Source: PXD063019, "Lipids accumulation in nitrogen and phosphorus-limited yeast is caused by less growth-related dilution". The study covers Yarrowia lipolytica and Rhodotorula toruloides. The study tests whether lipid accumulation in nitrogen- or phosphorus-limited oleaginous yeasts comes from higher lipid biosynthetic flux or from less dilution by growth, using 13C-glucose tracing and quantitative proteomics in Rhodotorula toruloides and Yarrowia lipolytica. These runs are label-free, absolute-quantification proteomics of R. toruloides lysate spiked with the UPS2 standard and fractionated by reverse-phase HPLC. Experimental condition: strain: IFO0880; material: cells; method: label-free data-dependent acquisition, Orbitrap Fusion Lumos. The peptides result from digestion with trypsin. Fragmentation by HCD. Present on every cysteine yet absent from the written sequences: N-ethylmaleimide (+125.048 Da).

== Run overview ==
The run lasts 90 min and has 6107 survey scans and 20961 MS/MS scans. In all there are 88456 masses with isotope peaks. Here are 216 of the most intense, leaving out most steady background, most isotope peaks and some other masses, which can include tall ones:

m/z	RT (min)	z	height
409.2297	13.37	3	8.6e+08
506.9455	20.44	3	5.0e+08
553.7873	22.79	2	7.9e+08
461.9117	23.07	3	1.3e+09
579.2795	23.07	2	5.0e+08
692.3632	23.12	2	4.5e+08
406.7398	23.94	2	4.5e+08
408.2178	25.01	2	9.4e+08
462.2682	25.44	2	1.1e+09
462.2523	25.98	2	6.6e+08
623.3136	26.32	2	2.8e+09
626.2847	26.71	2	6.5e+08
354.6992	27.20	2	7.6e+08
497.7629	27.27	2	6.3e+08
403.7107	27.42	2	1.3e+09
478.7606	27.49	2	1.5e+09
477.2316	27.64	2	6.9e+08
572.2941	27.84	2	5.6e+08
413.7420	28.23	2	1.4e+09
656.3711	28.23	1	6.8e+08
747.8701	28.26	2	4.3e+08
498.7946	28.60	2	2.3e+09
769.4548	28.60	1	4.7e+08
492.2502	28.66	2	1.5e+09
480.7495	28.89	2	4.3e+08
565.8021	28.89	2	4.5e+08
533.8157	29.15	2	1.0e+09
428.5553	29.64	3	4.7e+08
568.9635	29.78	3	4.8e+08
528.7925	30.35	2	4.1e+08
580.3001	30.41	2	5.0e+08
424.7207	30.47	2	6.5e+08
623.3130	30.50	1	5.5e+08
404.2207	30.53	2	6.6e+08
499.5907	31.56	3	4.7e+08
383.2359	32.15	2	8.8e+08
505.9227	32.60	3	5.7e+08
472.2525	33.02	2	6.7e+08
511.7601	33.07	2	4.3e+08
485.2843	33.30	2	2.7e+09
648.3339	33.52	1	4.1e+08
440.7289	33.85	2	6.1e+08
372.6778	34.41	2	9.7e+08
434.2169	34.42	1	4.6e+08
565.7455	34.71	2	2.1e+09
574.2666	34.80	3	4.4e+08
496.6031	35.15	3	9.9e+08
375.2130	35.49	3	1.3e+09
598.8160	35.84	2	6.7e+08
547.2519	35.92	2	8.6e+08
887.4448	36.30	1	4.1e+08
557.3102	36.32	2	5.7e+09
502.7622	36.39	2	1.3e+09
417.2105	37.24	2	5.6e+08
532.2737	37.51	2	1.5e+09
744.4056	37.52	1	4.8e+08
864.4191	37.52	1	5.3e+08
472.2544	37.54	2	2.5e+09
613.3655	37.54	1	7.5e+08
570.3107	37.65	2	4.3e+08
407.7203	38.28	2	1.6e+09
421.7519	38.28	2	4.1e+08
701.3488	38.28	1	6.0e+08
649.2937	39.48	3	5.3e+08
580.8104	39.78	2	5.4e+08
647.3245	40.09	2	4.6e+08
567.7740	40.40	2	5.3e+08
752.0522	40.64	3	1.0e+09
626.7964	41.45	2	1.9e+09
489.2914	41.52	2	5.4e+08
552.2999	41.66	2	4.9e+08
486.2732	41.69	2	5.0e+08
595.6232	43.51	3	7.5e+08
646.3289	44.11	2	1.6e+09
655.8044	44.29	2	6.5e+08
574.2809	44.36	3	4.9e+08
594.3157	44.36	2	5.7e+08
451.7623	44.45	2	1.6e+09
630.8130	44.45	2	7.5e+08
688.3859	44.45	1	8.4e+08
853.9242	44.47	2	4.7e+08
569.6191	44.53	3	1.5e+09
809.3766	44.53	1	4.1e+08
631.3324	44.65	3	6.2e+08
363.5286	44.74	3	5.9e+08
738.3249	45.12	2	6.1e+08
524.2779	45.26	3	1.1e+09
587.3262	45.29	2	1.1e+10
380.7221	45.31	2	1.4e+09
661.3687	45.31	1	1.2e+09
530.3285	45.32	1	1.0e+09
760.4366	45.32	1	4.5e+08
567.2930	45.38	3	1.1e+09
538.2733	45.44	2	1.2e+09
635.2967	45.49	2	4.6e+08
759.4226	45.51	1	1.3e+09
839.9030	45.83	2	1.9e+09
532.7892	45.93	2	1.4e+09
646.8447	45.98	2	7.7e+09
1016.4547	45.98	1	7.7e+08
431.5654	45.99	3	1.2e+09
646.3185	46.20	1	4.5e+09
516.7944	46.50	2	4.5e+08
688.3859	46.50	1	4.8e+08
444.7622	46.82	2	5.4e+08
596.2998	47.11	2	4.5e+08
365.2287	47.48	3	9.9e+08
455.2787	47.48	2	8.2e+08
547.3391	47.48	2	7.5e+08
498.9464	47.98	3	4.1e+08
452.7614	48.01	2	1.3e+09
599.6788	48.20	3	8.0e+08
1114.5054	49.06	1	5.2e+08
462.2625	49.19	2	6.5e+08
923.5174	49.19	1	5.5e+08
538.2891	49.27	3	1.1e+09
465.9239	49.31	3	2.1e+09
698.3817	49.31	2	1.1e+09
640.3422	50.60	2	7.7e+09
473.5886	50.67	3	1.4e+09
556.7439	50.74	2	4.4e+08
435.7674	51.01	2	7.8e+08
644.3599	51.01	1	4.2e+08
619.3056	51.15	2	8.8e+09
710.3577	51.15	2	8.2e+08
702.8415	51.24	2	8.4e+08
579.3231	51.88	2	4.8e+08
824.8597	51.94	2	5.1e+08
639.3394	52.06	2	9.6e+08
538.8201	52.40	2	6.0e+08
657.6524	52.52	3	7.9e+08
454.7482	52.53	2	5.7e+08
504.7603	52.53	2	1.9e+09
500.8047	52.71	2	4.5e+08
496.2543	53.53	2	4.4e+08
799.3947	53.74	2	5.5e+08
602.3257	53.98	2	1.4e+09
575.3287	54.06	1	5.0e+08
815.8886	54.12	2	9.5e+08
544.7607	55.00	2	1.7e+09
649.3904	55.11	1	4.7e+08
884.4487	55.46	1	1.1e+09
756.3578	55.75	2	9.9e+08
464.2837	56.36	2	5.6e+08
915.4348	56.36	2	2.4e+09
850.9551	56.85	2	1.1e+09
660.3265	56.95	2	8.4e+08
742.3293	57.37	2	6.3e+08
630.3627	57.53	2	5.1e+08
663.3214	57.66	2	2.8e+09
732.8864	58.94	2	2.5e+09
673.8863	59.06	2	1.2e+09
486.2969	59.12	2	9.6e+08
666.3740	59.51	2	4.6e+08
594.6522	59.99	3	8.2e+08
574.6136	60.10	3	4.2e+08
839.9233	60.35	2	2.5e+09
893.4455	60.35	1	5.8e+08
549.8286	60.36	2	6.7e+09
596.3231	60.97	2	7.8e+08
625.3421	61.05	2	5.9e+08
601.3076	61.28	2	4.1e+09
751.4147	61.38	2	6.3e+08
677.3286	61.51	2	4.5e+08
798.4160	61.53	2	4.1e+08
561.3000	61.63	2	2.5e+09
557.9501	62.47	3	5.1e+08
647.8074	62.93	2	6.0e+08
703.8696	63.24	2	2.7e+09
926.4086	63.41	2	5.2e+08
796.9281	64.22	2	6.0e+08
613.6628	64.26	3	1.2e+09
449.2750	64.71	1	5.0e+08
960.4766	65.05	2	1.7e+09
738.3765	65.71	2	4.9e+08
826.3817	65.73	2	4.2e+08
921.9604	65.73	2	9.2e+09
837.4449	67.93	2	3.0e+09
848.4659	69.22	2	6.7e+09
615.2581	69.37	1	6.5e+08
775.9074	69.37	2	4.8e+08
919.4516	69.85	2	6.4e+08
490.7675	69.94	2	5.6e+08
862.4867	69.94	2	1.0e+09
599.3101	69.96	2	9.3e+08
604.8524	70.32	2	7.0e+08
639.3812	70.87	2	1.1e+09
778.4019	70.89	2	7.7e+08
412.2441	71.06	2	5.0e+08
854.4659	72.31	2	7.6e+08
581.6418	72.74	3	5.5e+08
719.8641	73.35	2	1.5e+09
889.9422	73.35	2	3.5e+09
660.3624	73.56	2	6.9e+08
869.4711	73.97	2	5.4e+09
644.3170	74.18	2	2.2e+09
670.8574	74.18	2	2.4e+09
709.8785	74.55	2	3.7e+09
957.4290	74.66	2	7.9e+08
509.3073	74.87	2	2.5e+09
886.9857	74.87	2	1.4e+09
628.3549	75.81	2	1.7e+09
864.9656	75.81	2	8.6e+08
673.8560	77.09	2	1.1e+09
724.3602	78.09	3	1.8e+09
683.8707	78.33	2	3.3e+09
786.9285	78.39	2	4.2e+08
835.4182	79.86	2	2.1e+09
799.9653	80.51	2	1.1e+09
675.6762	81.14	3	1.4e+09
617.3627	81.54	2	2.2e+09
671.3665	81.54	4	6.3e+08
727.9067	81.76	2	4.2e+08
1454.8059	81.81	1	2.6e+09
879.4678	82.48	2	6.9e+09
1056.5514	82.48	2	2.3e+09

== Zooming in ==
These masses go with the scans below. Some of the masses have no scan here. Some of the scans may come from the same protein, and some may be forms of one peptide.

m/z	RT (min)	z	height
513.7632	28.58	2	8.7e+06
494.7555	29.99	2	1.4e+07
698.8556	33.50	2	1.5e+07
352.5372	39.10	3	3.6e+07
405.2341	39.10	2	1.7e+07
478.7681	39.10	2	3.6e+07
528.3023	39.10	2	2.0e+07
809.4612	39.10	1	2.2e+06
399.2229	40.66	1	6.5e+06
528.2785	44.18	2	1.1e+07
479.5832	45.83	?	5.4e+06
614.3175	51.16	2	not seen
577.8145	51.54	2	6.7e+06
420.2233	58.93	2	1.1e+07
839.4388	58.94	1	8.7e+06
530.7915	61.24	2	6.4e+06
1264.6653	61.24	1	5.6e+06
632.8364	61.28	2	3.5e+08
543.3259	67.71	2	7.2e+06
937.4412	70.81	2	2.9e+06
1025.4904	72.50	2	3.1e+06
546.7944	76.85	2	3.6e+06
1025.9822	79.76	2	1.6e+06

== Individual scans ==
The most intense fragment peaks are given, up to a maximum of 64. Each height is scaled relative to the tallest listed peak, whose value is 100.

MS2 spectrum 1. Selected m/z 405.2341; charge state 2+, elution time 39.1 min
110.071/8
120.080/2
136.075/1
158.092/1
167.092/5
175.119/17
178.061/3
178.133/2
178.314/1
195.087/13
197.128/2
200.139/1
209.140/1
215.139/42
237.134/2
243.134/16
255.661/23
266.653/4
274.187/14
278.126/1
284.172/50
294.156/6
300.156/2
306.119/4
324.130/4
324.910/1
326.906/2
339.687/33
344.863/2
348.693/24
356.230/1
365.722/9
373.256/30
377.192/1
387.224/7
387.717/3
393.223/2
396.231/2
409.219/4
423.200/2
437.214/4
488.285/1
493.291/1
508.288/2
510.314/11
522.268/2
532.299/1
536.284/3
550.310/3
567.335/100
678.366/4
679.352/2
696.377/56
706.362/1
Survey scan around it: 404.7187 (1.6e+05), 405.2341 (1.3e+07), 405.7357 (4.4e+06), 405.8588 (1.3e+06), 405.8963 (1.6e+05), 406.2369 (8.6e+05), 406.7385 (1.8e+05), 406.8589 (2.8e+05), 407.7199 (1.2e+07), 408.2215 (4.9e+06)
Annotation: 110.071 is immonium H | 158.092 is y1-NH3 | 167.092 is GH-CO internal | 175.119 is y1 | 195.087 is GH internal | 209.140 is HV-CO internal | 215.139 is a2 | 237.134 is HV internal | 243.134 is b2 | 255.661 is y4^2 | 274.187 is y2 | 284.172 is y5^2 | 294.156 is GHV internal | 300.156 is b3 | 306.119 is EGH-H2O internal | 324.130 is EGH internal | 339.687 is y6-H2O^2 | 348.693 is y6^2 | 356.230 is y3-NH3 | 373.256 is y3 | 393.223 is GHVV internal | 396.231 is p-H2O^2 | 409.219 is a4 | 423.200 is EGHV internal | 437.214 is b4 | 493.291 is y4-NH3 | 508.288 is a5 | 510.314 is y4 | 536.284 is b5 | 550.310 is y5-NH3 | 567.335 is y5 | 678.366 is y6-H2O | 679.352 is y6-NH3 | 696.377 is y6
Peptide matches:
1. LEGHVVR 99%
Source protein: Rab GDP dissociation inhibitor (RHTO0S_08e04852g, A0A061B2M6)

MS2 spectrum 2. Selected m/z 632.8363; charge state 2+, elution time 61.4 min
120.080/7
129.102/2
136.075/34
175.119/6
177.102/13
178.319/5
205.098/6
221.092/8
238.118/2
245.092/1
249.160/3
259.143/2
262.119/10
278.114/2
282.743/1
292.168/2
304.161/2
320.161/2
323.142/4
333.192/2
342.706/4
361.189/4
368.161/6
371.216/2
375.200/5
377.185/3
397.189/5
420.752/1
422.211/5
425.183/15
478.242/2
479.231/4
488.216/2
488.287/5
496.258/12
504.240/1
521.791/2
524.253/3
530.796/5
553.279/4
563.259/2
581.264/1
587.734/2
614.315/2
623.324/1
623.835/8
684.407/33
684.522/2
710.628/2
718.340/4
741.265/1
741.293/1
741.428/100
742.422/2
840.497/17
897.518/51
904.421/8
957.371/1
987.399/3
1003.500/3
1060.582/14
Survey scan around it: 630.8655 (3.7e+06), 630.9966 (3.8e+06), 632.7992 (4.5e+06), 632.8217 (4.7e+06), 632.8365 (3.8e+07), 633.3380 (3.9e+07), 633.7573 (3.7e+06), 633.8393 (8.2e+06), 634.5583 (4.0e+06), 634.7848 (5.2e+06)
Annotation: 120.080 is immonium F | 136.075 is immonium Y | 175.119 is y1 | 177.102 is a2 | 205.098 is b2 | 221.092 is YG internal | 304.161 is y2 | 320.161 is YGV internal | 342.706 is y6^2 | 368.161 is b3 | 371.216 is y7^2 | 375.200 is y3 | 377.185 is YGVG internal | 397.189 is a4 | 420.752 is y8^2 | 425.183 is b4 | 488.287 is y4 | 496.258 is a5 | 521.791 is y10-H2O^2 | 524.253 is b5 | 530.796 is y10^2 | 563.259 is b6-H2O | 623.835 is p-H2O^2 | 684.407 is y6 | 741.428 is y7 | 840.497 is y8 | 897.518 is y9 | 1060.582 is y10
Peptide matches:
1. GFYGVGPVIAER 99%
Source protein: 30S ribosomal protein s13 (Rt10032_c07g3306, A0A511KFX8)

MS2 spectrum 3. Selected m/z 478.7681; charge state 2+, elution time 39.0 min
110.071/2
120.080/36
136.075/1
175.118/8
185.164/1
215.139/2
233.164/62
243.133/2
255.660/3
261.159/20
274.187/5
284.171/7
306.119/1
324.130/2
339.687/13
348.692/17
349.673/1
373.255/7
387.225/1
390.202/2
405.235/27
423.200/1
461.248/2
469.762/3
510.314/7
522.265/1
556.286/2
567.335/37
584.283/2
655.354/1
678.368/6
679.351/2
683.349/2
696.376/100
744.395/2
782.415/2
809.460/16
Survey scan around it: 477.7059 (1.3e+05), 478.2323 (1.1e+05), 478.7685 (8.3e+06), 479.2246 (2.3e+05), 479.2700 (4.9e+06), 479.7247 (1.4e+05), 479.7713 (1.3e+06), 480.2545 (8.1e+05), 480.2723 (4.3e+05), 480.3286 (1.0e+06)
Compared with scan 1, the neutral mass is about 147.07 Da heavier. The two peak together, so the shorter may have broken off the longer in the ion source. The peaks in common include that scan's y2, y3, y4, y4^2, y5, y5^2, y6 and y6^2. Moved by the same mass: scan 1's b2 to 390.202 (b3 here), b4 to 584.283 (b5 here), b5 to 683.349 (b6 here).
Annotation: 110.071 is immonium H | 120.080 is immonium F | 175.118 is y1 | 215.139 is LE-CO internal | 233.164 is a2 | 243.133 is LE internal | 255.660 is y4^2 | 261.159 is b2 | 274.187 is y2 | 284.171 is y5^2 | 306.119 is EGH-H2O internal | 324.130 is EGH internal | 339.687 is y6-H2O^2 | 348.692 is y6^2 | 373.255 is y3 | 390.202 is b3 | 405.235 is y7^2 | 423.200 is EGHV internal | 469.762 is p-H2O^2 | 510.314 is y4 | 556.286 is a5 | 567.335 is y5 | 584.283 is b5 | 655.354 is a6 | 678.368 is y6-H2O | 679.351 is y6-NH3 | 683.349 is b6 | 696.376 is y6 | 782.415 is b7 | 809.460 is y7
Peptide matches:
1. FLEGHVVR 99%
Source protein: Rab GDP dissociation inhibitor (RHTO0S_08e04852g, A0A061B2M6)

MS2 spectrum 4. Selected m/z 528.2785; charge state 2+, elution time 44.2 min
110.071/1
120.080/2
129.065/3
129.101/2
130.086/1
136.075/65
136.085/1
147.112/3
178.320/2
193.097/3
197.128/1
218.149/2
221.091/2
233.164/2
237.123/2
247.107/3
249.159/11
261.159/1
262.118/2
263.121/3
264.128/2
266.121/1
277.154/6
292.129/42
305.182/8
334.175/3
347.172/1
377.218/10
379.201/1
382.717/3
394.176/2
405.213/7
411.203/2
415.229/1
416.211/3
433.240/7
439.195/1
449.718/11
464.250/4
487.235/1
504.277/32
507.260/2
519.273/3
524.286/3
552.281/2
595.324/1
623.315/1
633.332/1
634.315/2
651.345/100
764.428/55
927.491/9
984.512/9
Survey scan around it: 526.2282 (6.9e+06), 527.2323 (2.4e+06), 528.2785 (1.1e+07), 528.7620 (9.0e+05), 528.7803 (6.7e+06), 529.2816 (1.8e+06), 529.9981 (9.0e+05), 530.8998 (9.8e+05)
Annotation: 120.080 is immonium F | 129.065 is b2 | 129.101 is y1-H2O | 130.086 is y1-NH3 | 136.075 is immonium Y | 147.112 is y1 | 193.097 is GY-CO internal | 218.149 is y2 | 221.091 is GY internal | 233.164 is LF-CO internal | 249.159 is YL-CO internal | 261.159 is LF internal | 277.154 is YL internal | 292.129 is b3 | 305.182 is y3 | 334.175 is GYL internal | 347.172 is FAQ internal | 377.218 is a4 | 382.717 is y7^2 | 405.213 is b4 | 415.229 is y4-H2O | 416.211 is y4-NH3 | 433.240 is y4 | 464.250 is y8^2 | 504.277 is y5 | 519.273 is p-H2O^2 | 524.286 is a5 | 552.281 is b5 | 595.324 is a6 | 623.315 is b6 | 633.332 is y6-H2O | 634.315 is y6-NH3 | 651.345 is y6 | 764.428 is y7 | 927.491 is y8 | 984.512 is y9
Peptide matches:
1. AGYLFAQSAK 99%
Source protein: Uncharacterized protein (Rt10032_c08g3505, A0A511KGI9)

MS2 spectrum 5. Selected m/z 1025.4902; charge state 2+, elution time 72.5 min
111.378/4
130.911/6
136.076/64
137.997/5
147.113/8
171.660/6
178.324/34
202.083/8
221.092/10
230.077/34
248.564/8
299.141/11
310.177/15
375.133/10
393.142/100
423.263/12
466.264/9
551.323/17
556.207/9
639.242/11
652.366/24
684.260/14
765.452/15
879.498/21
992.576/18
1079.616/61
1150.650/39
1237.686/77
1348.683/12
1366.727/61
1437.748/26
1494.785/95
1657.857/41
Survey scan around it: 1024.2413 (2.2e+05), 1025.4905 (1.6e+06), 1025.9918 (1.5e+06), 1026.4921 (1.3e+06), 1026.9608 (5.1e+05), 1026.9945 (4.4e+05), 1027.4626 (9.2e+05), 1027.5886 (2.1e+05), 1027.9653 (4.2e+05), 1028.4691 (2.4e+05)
Annotation: 136.076 is immonium Y | 147.113 is y1 | 202.083 is a2 | 221.092 is YG internal | 230.077 is b2 | 310.177 is y2 | 375.133 is b3-H2O | 393.142 is b3 | 423.263 is y3 | 551.323 is y4 | 556.207 is b4 | 652.366 is y5 | 684.260 is b6 | 765.452 is y6 | 879.498 is y7 | 992.576 is y8 | 1079.616 is y9 | 1150.650 is y10 | 1237.686 is y11 | 1366.727 is y12 | 1437.748 is y13 | 1494.785 is y14 | 1657.857 is y15
Peptide matches:
1. NDYYGAESASLNLTQLYK 99%
Source protein: Rab GDP dissociation inhibitor (RHTO0S_08e04852g, A0A061B2M6)

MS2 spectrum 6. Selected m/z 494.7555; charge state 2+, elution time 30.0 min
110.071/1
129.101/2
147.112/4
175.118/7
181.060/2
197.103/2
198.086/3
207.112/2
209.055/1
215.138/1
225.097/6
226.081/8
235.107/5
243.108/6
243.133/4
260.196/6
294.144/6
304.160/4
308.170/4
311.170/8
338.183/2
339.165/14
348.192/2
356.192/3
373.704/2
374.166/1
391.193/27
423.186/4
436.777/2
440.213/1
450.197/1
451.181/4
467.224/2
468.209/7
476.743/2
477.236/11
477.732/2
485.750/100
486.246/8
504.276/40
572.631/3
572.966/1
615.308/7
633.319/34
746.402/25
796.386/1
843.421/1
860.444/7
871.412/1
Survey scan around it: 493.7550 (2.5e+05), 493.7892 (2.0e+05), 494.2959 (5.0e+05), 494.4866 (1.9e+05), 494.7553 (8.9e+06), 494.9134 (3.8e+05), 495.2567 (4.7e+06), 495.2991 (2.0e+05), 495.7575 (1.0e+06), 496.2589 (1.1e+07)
Annotation: 175.118 is y1 | 215.138 is LE-CO internal | 225.097 is b2-H2O | 226.081 is b2-NH3 | 243.108 is b2 | 243.133 is LE internal | 304.160 is y2 | 338.183 is b3-H2O | 339.165 is b3-NH3 | 356.192 is b3 | 373.704 is y6^2 | 374.166 is y3-NH3 | 391.193 is y3 | 467.224 is b4-H2O | 468.209 is b4-NH3 | 485.750 is p-H2O^2 | 486.246 is p-NH3^2 | 504.276 is y4 | 615.308 is y5-H2O | 633.319 is y5 | 746.402 is y6 | 796.386 is b7-H2O | 843.421 is y7-NH3 | 860.444 is y7
Peptide matches:
1. QNLELSER 99%
Source protein: RHTO0S21e01068g1_1 (RHTO0S_21e01068g, A0A061BLP9)

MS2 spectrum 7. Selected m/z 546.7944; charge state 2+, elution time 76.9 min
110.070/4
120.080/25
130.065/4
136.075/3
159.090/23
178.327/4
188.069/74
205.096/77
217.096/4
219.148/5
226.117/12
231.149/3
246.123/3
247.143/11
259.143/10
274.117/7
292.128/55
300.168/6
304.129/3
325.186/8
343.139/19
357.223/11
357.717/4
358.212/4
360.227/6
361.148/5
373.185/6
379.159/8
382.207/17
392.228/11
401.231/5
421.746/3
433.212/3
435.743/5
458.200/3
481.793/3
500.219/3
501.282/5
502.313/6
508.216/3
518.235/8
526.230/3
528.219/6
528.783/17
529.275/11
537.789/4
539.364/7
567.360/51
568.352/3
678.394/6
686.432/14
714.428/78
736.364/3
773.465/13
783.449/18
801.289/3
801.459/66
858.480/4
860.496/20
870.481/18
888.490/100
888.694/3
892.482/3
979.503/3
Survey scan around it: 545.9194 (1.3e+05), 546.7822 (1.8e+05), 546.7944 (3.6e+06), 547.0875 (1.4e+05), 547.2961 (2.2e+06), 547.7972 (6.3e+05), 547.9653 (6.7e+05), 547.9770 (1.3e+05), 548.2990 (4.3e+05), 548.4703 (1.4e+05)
Annotation: 120.080 is immonium F | 159.090 is immonium W | 205.096 is y1 | 274.117 is y2-H2O | 292.128 is y2 | 357.223 is b3 | 357.717 is b6^2 | 358.212 is PLF internal | 361.148 is y3-H2O | 379.159 is y3 | 392.228 is b7-H2O^2 | 401.231 is b7^2 | 435.743 is b8-H2O^2 | 508.216 is y4-H2O | 526.230 is y4 | 537.789 is p-H2O^2 | 539.364 is a5 | 567.360 is b5 | 686.432 is a6 | 714.428 is b6 | 736.364 is y6 | 773.465 is a7 | 783.449 is b7-H2O | 801.459 is b7 | 860.496 is a8 | 870.481 is b8-H2O | 888.490 is b8
Peptide matches:
1. RLSPLFSSW 99%
Source protein: Uncharacterized conserved protein (DUF2305)-domain containing protein (AAT19DRAFT_14308, A0A2T0ABD0)

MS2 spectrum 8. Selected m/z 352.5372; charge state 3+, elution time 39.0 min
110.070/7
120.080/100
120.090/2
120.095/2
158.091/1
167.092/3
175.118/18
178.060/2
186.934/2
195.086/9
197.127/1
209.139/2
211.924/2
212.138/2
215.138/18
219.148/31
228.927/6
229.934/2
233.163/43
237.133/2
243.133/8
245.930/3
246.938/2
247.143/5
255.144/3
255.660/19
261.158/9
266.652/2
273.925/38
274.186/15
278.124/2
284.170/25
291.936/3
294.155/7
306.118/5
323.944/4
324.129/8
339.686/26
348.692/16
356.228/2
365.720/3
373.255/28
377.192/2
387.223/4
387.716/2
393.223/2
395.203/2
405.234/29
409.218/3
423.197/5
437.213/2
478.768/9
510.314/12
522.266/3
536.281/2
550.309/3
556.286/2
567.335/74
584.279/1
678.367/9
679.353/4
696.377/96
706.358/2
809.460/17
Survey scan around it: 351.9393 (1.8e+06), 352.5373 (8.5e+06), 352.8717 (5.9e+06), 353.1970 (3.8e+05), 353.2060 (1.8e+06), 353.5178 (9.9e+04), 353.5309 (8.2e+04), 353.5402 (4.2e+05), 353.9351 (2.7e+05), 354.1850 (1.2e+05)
Against scan 3, the neutral mass is about 99.07 Da heavier. The two peak together, so the shorter may have broken off the longer in the ion source. Recurring here: that scan's y4, y4^2, y5, y5^2, y6, y6^2, y7 and y7^2.
Annotation: 110.070 is immonium H | 120.080 is immonium F | 158.091 is y1-NH3 | 167.092 is GH-CO internal | 175.118 is y1 | 195.086 is GH internal | 209.139 is HV-CO internal | 215.138 is LE-CO internal | 219.148 is a2 | 233.163 is FL-CO internal | 237.133 is HV internal | 243.133 is LE internal | 247.143 is b2 | 255.660 is y4^2 | 261.158 is FL internal | 274.186 is y2 | 284.170 is y5^2 | 294.155 is GHV internal | 306.118 is EGH-H2O internal | 324.129 is EGH internal | 339.686 is y6-H2O^2 | 348.692 is y6^2 | 356.228 is y3-NH3 | 373.255 is y3 | 393.223 is GHVV internal | 405.234 is y7^2 | 423.197 is EGHV internal | 437.213 is LEGH internal | 478.768 is y8^2 | 510.314 is y4 | 550.309 is y5-NH3 | 567.335 is y5 | 678.367 is y6-H2O | 679.353 is y6-NH3 | 696.377 is y6 | 809.460 is y7
Peptide matches:
1. VFLEGHVVR 99%
Source protein: Rab GDP dissociation inhibitor (RHTO0S_08e04852g, A0A061B2M6)

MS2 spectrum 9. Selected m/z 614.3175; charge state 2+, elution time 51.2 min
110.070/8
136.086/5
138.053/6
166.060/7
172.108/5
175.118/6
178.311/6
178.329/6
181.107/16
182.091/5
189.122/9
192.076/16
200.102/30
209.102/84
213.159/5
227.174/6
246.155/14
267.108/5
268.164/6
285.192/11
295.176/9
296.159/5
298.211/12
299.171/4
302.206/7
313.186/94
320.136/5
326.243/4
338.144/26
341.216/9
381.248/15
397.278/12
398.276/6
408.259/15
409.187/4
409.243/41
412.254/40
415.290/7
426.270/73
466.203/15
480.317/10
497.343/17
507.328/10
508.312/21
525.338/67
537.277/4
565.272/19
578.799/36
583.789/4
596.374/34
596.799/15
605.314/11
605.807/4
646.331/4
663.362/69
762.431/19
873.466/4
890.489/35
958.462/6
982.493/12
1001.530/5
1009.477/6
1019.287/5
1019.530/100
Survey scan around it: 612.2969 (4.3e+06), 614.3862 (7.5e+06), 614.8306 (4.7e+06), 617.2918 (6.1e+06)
Annotation: 110.070 is immonium H | 175.118 is y1 | 181.107 is a2 | 209.102 is b2 | 320.136 is b3-H2O | 338.144 is b3 | 466.203 is b4 | 537.277 is a5 | 565.272 is b5 | 578.799 is y9^2 | 605.314 is p-H2O^2 | 605.807 is p-NH3^2 | 646.331 is y5-NH3 | 663.362 is y5 | 762.431 is y6 | 873.466 is y7-NH3 | 890.489 is y7 | 1001.530 is y8-H2O | 1019.530 is y8
Peptide matches:
1. AHEQVPLMFR 99%
Source protein: histidine kinase (FGENESH: predicted gene_5.134, A0A0K3CCU0)

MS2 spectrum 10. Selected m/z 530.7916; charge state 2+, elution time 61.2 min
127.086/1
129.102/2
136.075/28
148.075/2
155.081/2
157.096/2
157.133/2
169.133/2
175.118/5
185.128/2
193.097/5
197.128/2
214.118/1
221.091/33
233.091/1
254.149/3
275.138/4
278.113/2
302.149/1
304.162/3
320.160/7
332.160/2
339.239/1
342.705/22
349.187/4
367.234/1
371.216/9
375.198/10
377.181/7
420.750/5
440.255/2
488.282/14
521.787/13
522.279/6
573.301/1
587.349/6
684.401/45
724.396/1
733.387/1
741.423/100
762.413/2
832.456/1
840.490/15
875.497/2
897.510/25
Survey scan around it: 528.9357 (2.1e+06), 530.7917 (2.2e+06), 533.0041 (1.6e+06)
Compared with scan 2, the neutral mass is about 204.09 Da lighter. Recurring here: scan 2's y4, y6, y6^2, y7, y7^2, y8, y8^2 and y9. Shifted by that mass: scan 2's b4 to 221.091 (b2 here), b5 to 320.160 (b3 here).
Annotation: 127.086 is GP-CO internal | 129.102 is GV-CO internal | 136.075 is immonium Y | 155.081 is GP internal | 157.096 is GV internal | 157.133 is IA-CO internal | 169.133 is PV-CO internal | 175.118 is y1 | 185.128 is IA internal | 193.097 is a2 | 197.128 is PV internal | 214.118 is GVG internal | 221.091 is b2 | 254.149 is VGP internal | 302.149 is b3-H2O | 304.162 is y2 | 320.160 is b3 | 342.705 is y6^2 | 349.187 is a4 | 367.234 is GPVI internal | 371.216 is y7^2 | 375.198 is y3 | 377.181 is b4 | 420.750 is y8^2 | 440.255 is y9-H2O^2 | 488.282 is y4 | 521.787 is p-H2O^2 | 522.279 is p-NH3^2 | 573.301 is b6 | 587.349 is y5 | 684.401 is y6 | 724.396 is y7-NH3 | 741.423 is y7 | 840.490 is y8 | 897.510 is y9
Peptide matches:
1. YGVGPVIAER 99%
Source protein: 30S ribosomal protein s13 (Rt10032_c07g3306, A0A511KFX8)

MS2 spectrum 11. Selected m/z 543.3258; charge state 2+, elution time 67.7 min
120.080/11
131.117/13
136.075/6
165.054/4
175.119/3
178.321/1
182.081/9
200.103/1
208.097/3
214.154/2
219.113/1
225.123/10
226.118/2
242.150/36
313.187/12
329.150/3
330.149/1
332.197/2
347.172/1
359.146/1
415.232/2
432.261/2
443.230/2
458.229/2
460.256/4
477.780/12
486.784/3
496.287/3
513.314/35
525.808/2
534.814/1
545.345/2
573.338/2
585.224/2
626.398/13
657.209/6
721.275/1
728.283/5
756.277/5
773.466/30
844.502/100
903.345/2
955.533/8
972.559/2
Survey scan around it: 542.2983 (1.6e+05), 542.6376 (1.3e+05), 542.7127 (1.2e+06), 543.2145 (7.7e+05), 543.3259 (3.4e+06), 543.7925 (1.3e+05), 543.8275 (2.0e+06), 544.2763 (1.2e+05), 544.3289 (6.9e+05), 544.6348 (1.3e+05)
Annotation: 120.080 is immonium F | 175.119 is y1 | 200.103 is QA internal | 214.154 is a2 | 219.113 is AF internal | 225.123 is b2-NH3 | 226.118 is PQ internal | 242.150 is b2 | 313.187 is b3 | 332.197 is AFL internal | 347.172 is QAF internal | 432.261 is a4 | 443.230 is b4-NH3 | 460.256 is b4 | 486.784 is y8^2 | 496.287 is y4-NH3 | 513.314 is y4 | 534.814 is p-NH3^2 | 545.345 is a5 | 573.338 is b5 | 626.398 is y5 | 773.466 is y6 | 844.502 is y7 | 955.533 is y8-NH3 | 972.559 is y8
Peptide matches:
1. LQAFLPQIR 99%
Source protein: Uncharacterized protein (AAT19DRAFT_14164, A0A2T0AAW3)

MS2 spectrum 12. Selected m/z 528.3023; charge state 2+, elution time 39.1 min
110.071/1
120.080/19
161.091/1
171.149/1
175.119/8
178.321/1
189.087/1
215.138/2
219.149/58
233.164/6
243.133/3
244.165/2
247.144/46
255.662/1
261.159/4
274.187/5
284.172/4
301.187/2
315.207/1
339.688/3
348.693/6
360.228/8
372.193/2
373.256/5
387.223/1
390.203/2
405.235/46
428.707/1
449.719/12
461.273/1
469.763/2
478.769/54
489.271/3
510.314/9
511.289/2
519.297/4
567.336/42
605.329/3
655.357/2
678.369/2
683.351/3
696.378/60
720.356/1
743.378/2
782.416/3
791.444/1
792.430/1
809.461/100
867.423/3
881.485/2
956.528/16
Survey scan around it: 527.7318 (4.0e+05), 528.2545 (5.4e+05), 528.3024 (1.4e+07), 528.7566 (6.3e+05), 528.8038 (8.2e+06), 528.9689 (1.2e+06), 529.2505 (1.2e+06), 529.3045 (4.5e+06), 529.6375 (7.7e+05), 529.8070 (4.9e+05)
The same neutral mass as scan 8, in a different charge state and at about the same time. Recurring here: that scan's y4^2, y5, y5^2, y6, y6^2, y7, y7^2 and y8^2.
Annotation: 110.071 is immonium H | 120.080 is immonium F | 175.119 is y1 | 215.138 is LE-CO internal | 219.149 is a2 | 233.164 is FL-CO internal | 243.133 is LE internal | 247.144 is b2 | 255.662 is y4^2 | 261.159 is FL internal | 274.187 is y2 | 284.172 is y5^2 | 339.688 is y6-H2O^2 | 348.693 is y6^2 | 360.228 is b3 | 372.193 is FLE-H2O internal | 373.256 is y3 | 390.203 is FLE internal | 405.235 is y7^2 | 461.273 is a4 | 469.763 is y8-H2O^2 | 478.769 is y8^2 | 489.271 is b4 | 510.314 is y4 | 519.297 is p-H2O^2 | 567.336 is y5 | 655.357 is a6 | 678.369 is y6-H2O | 683.351 is b6 | 696.378 is y6 | 782.416 is b7 | 792.430 is y7-NH3 | 809.461 is y7 | 881.485 is b8 | 956.528 is y8
Peptide matches:
1. VFLEGHVVR 99%
Source protein: Rab GDP dissociation inhibitor (RHTO0S_08e04852g, A0A061B2M6)

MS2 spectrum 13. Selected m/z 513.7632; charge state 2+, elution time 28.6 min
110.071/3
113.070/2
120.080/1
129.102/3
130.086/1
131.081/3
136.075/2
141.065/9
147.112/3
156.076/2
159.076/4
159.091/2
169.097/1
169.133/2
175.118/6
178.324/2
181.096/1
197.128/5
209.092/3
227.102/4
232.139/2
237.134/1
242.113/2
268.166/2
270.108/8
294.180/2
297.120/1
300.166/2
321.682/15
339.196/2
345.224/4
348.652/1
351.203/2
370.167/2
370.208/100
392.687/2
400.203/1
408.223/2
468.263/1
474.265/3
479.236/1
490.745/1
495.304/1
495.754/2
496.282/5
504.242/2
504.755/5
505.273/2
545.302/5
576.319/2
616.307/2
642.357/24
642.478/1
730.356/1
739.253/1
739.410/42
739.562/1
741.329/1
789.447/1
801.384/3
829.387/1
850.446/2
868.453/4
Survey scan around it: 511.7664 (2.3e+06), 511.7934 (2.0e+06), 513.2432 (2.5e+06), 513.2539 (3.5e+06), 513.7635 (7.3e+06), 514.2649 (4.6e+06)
Annotation: 131.081 is a2 | 141.065 is b2-H2O | 159.076 is b2 | 169.097 is PA internal | 175.118 is y1 | 209.092 is EP-H2O internal | 227.102 is EP internal | 232.139 is y2 | 270.108 is b3-H2O | 321.682 is y6^2 | 345.224 is y3 | 370.208 is y7^2 | 474.265 is y4 | 504.755 is p-H2O^2 | 545.302 is y5 | 642.357 is y6 | 739.410 is y7 | 850.446 is y8-H2O | 868.453 is y8
Peptide matches:
1. GTEPPAELGR 99%
Source protein: Rab GDP dissociation inhibitor (RHTO0S_08e04852g, A0A061B2M6)

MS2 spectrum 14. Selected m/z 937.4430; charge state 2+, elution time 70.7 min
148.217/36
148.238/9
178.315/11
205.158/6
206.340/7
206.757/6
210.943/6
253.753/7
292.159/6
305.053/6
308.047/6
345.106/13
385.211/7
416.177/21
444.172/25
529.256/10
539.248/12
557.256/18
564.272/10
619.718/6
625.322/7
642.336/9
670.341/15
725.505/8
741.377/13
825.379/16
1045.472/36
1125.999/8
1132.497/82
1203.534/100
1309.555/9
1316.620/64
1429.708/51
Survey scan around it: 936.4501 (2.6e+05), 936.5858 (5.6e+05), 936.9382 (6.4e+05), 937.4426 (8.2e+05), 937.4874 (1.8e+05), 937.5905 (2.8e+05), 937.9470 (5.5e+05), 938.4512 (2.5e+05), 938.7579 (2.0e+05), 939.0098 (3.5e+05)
Annotation: nothing assigned
Peptide matches: no confident match

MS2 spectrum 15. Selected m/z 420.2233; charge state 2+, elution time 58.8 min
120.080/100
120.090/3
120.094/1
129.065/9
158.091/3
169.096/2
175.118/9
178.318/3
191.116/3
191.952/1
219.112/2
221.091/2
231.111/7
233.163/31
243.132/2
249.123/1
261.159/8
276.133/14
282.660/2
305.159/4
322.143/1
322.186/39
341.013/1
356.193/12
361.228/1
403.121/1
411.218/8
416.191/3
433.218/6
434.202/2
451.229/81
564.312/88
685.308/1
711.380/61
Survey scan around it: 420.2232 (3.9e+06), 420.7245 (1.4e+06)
Annotation: 120.080 is immonium F | 129.065 is b2 | 158.091 is y1-NH3 | 175.118 is y1 | 191.116 is AF-CO internal | 219.112 is AF internal | 233.163 is FL-CO internal | 243.132 is LE internal | 261.159 is FL internal | 276.133 is b3 | 282.660 is y4^2 | 305.159 is y2-NH3 | 322.186 is y2 | 356.193 is y5^2 | 411.218 is p-H2O^2 | 433.218 is y3-H2O | 434.202 is y3-NH3 | 451.229 is y3 | 564.312 is y4 | 711.380 is y5
Peptide matches:
1. GAFLEFR 99%
Source protein: Vacuolar protein sorting protein vps66 (Rt10032_c01g0550, A0A511K851)

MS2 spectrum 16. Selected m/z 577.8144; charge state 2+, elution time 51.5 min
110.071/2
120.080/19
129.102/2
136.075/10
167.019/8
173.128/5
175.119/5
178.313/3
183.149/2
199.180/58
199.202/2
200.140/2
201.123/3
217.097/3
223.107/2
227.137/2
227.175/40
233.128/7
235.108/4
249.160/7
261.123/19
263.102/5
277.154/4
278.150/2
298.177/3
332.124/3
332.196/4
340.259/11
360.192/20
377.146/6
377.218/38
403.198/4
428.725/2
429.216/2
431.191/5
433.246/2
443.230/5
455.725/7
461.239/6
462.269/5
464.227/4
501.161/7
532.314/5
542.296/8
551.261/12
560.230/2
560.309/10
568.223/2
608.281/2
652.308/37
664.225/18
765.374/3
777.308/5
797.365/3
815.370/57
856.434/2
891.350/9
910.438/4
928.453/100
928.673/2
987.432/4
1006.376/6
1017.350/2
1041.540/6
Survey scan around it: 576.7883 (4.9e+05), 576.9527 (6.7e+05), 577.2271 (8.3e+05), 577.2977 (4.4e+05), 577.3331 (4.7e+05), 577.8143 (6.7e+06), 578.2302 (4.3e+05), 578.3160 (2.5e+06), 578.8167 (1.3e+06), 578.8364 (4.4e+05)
Annotation: 136.075 is immonium Y | 175.119 is y1 | 199.180 is a2 | 227.175 is b2 | 249.160 is LY-CO internal | 277.154 is LY internal | 340.259 is b3 | 377.146 is SSMA internal | 455.725 is y8-H2O^2 | 464.227 is y4 | 551.261 is y5 | 652.308 is y6 | 797.365 is y7-H2O | 815.370 is y7 | 910.438 is y8-H2O | 928.453 is y8 | 1041.540 is y9
Peptide matches:
1. IILYTSSMAR 99%
Source protein: Rab GDP dissociation inhibitor (RHTO0S_08e04852g, A0A061B2M6)

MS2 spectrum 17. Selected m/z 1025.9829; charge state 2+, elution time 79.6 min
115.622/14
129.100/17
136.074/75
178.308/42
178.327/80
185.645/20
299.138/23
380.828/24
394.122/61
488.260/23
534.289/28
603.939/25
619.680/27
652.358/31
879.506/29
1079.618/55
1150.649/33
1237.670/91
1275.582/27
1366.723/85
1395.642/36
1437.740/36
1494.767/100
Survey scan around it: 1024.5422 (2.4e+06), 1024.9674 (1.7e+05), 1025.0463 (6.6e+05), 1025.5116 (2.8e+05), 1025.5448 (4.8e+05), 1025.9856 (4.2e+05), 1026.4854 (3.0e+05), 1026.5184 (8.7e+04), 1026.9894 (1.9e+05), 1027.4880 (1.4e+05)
Against scan 5, the neutral mass is about 0.99 Da heavier. The peaks in common include scan 5's y5, y7, y9, y10, y11, y12, y13 and y14. Shifted by that mass: scan 5's b3 to 394.122.
Annotation: 129.100 is y1-H2O | 136.074 is immonium Y | 394.122 is b3 | 534.289 is y4-NH3 | 652.358 is y5 | 879.506 is y7 | 1079.618 is y9 | 1150.649 is y10 | 1237.670 is y11 | 1366.723 is y12 | 1437.740 is y13 | 1494.767 is y14
Peptide matches:
1. N[Deamidated]DYYGAESASLNLTQLYK 90%
Source protein: Rab GDP dissociation inhibitor (RHTO0S_08e04852g, A0A061B2M6)

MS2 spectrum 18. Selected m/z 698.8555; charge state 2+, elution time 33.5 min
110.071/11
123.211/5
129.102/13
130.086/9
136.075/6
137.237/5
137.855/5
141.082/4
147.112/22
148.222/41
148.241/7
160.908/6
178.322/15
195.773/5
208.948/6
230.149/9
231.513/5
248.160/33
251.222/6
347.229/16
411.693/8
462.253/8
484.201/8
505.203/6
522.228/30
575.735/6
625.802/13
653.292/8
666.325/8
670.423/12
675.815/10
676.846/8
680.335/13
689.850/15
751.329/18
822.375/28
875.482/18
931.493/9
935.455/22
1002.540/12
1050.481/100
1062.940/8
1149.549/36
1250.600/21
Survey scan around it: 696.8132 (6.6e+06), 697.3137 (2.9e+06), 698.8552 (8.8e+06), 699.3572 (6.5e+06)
Annotation: 129.102 is y1-H2O | 130.086 is y1-NH3 | 136.075 is immonium Y | 147.112 is y1 | 230.149 is y2-H2O | 248.160 is y2 | 347.229 is y3 | 411.693 is b8^2 | 462.253 is y4 | 505.203 is b4-NH3 | 522.228 is b4 | 625.802 is b12^2 | 689.850 is p-H2O^2 | 751.329 is b7 | 822.375 is b8 | 875.482 is y9 | 935.455 is b9 | 1050.481 is b10 | 1149.549 is b11 | 1250.600 is b12
Peptide matches:
1. RYSDGTAALDVTK 99%
Source protein: histidine kinase (FGENESH: predicted gene_5.134, A0A0K3CCU0)

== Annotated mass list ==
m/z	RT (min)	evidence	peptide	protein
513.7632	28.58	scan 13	GTEPPAELGR	Rab GDP dissociation inhibitor (A0A061B2M6)
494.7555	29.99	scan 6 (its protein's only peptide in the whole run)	QNLELSER	RHTO0S21e01068g1_1 (A0A061BLP9) (rests on one peptide)
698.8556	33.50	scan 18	RYSDGTAALDVTK	histidine kinase (A0A0K3CCU0)
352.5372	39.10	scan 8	VFLEGHVVR	Rab GDP dissociation inhibitor (A0A061B2M6)
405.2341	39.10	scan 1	LEGHVVR	Rab GDP dissociation inhibitor (A0A061B2M6)
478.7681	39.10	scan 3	FLEGHVVR	Rab GDP dissociation inhibitor (A0A061B2M6)
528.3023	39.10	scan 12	VFLEGHVVR	Rab GDP dissociation inhibitor (A0A061B2M6)
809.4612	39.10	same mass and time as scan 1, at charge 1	LEGHVVR	Rab GDP dissociation inhibitor (A0A061B2M6)
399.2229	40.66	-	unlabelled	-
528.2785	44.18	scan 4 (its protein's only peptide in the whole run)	AGYLFAQSAK	Uncharacterized protein (A0A511KGI9) (rests on one peptide)
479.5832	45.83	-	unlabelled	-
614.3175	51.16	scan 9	AHEQVPLMFR	histidine kinase (A0A0K3CCU0)
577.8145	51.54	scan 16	IILYTSSMAR	Rab GDP dissociation inhibitor (A0A061B2M6)
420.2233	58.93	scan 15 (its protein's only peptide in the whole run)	GAFLEFR	Vacuolar protein sorting protein vps66 (A0A511K851) (rests on one peptide)
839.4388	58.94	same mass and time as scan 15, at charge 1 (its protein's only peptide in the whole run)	GAFLEFR	Vacuolar protein sorting protein vps66 (A0A511K851) (rests on one peptide)
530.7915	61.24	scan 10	YGVGPVIAER	30S ribosomal protein s13 (A0A511KFX8)
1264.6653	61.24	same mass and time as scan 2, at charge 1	GFYGVGPVIAER	30S ribosomal protein s13 (A0A511KFX8)
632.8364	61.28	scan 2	GFYGVGPVIAER	30S ribosomal protein s13 (A0A511KFX8)
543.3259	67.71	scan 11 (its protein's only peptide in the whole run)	LQAFLPQIR	Uncharacterized protein (A0A2T0AAW3) (rests on one peptide)
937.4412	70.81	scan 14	unlabelled	-
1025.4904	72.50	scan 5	NDYYGAESASLNLTQLYK	Rab GDP dissociation inhibitor (A0A061B2M6)
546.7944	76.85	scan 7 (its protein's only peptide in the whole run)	RLSPLFSSW	Uncharacterized conserved protein (DUF2305)-domain containing protein (A0A2T0ABD0) (rests on one peptide)
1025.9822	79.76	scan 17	N[Deamidated]DYYGAESASLNLTQLYK	Rab GDP dissociation inhibitor (A0A061B2M6)

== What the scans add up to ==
- Scans 1, 3, 5, 8, 12, 13, 16 and 17: 6 peptides of Rab GDP dissociation inhibitor (RHTO0S_08e04852g, A0A061B2M6). These scans cover residues 36-53, 57-66, 207-216 and 301-309 of its 452 residues.
- Scans 2 and 10: 2 peptides of 30S ribosomal protein s13 (Rt10032_c07g3306, A0A511KFX8). These scans cover residues 49-60 of its 223 residues.
- Scans 9 and 18: 2 peptides of histidine kinase (FGENESH: predicted gene_5.134, A0A0K3CCU0). These scans cover residues 80-92 and 684-693 of its 1025 residues.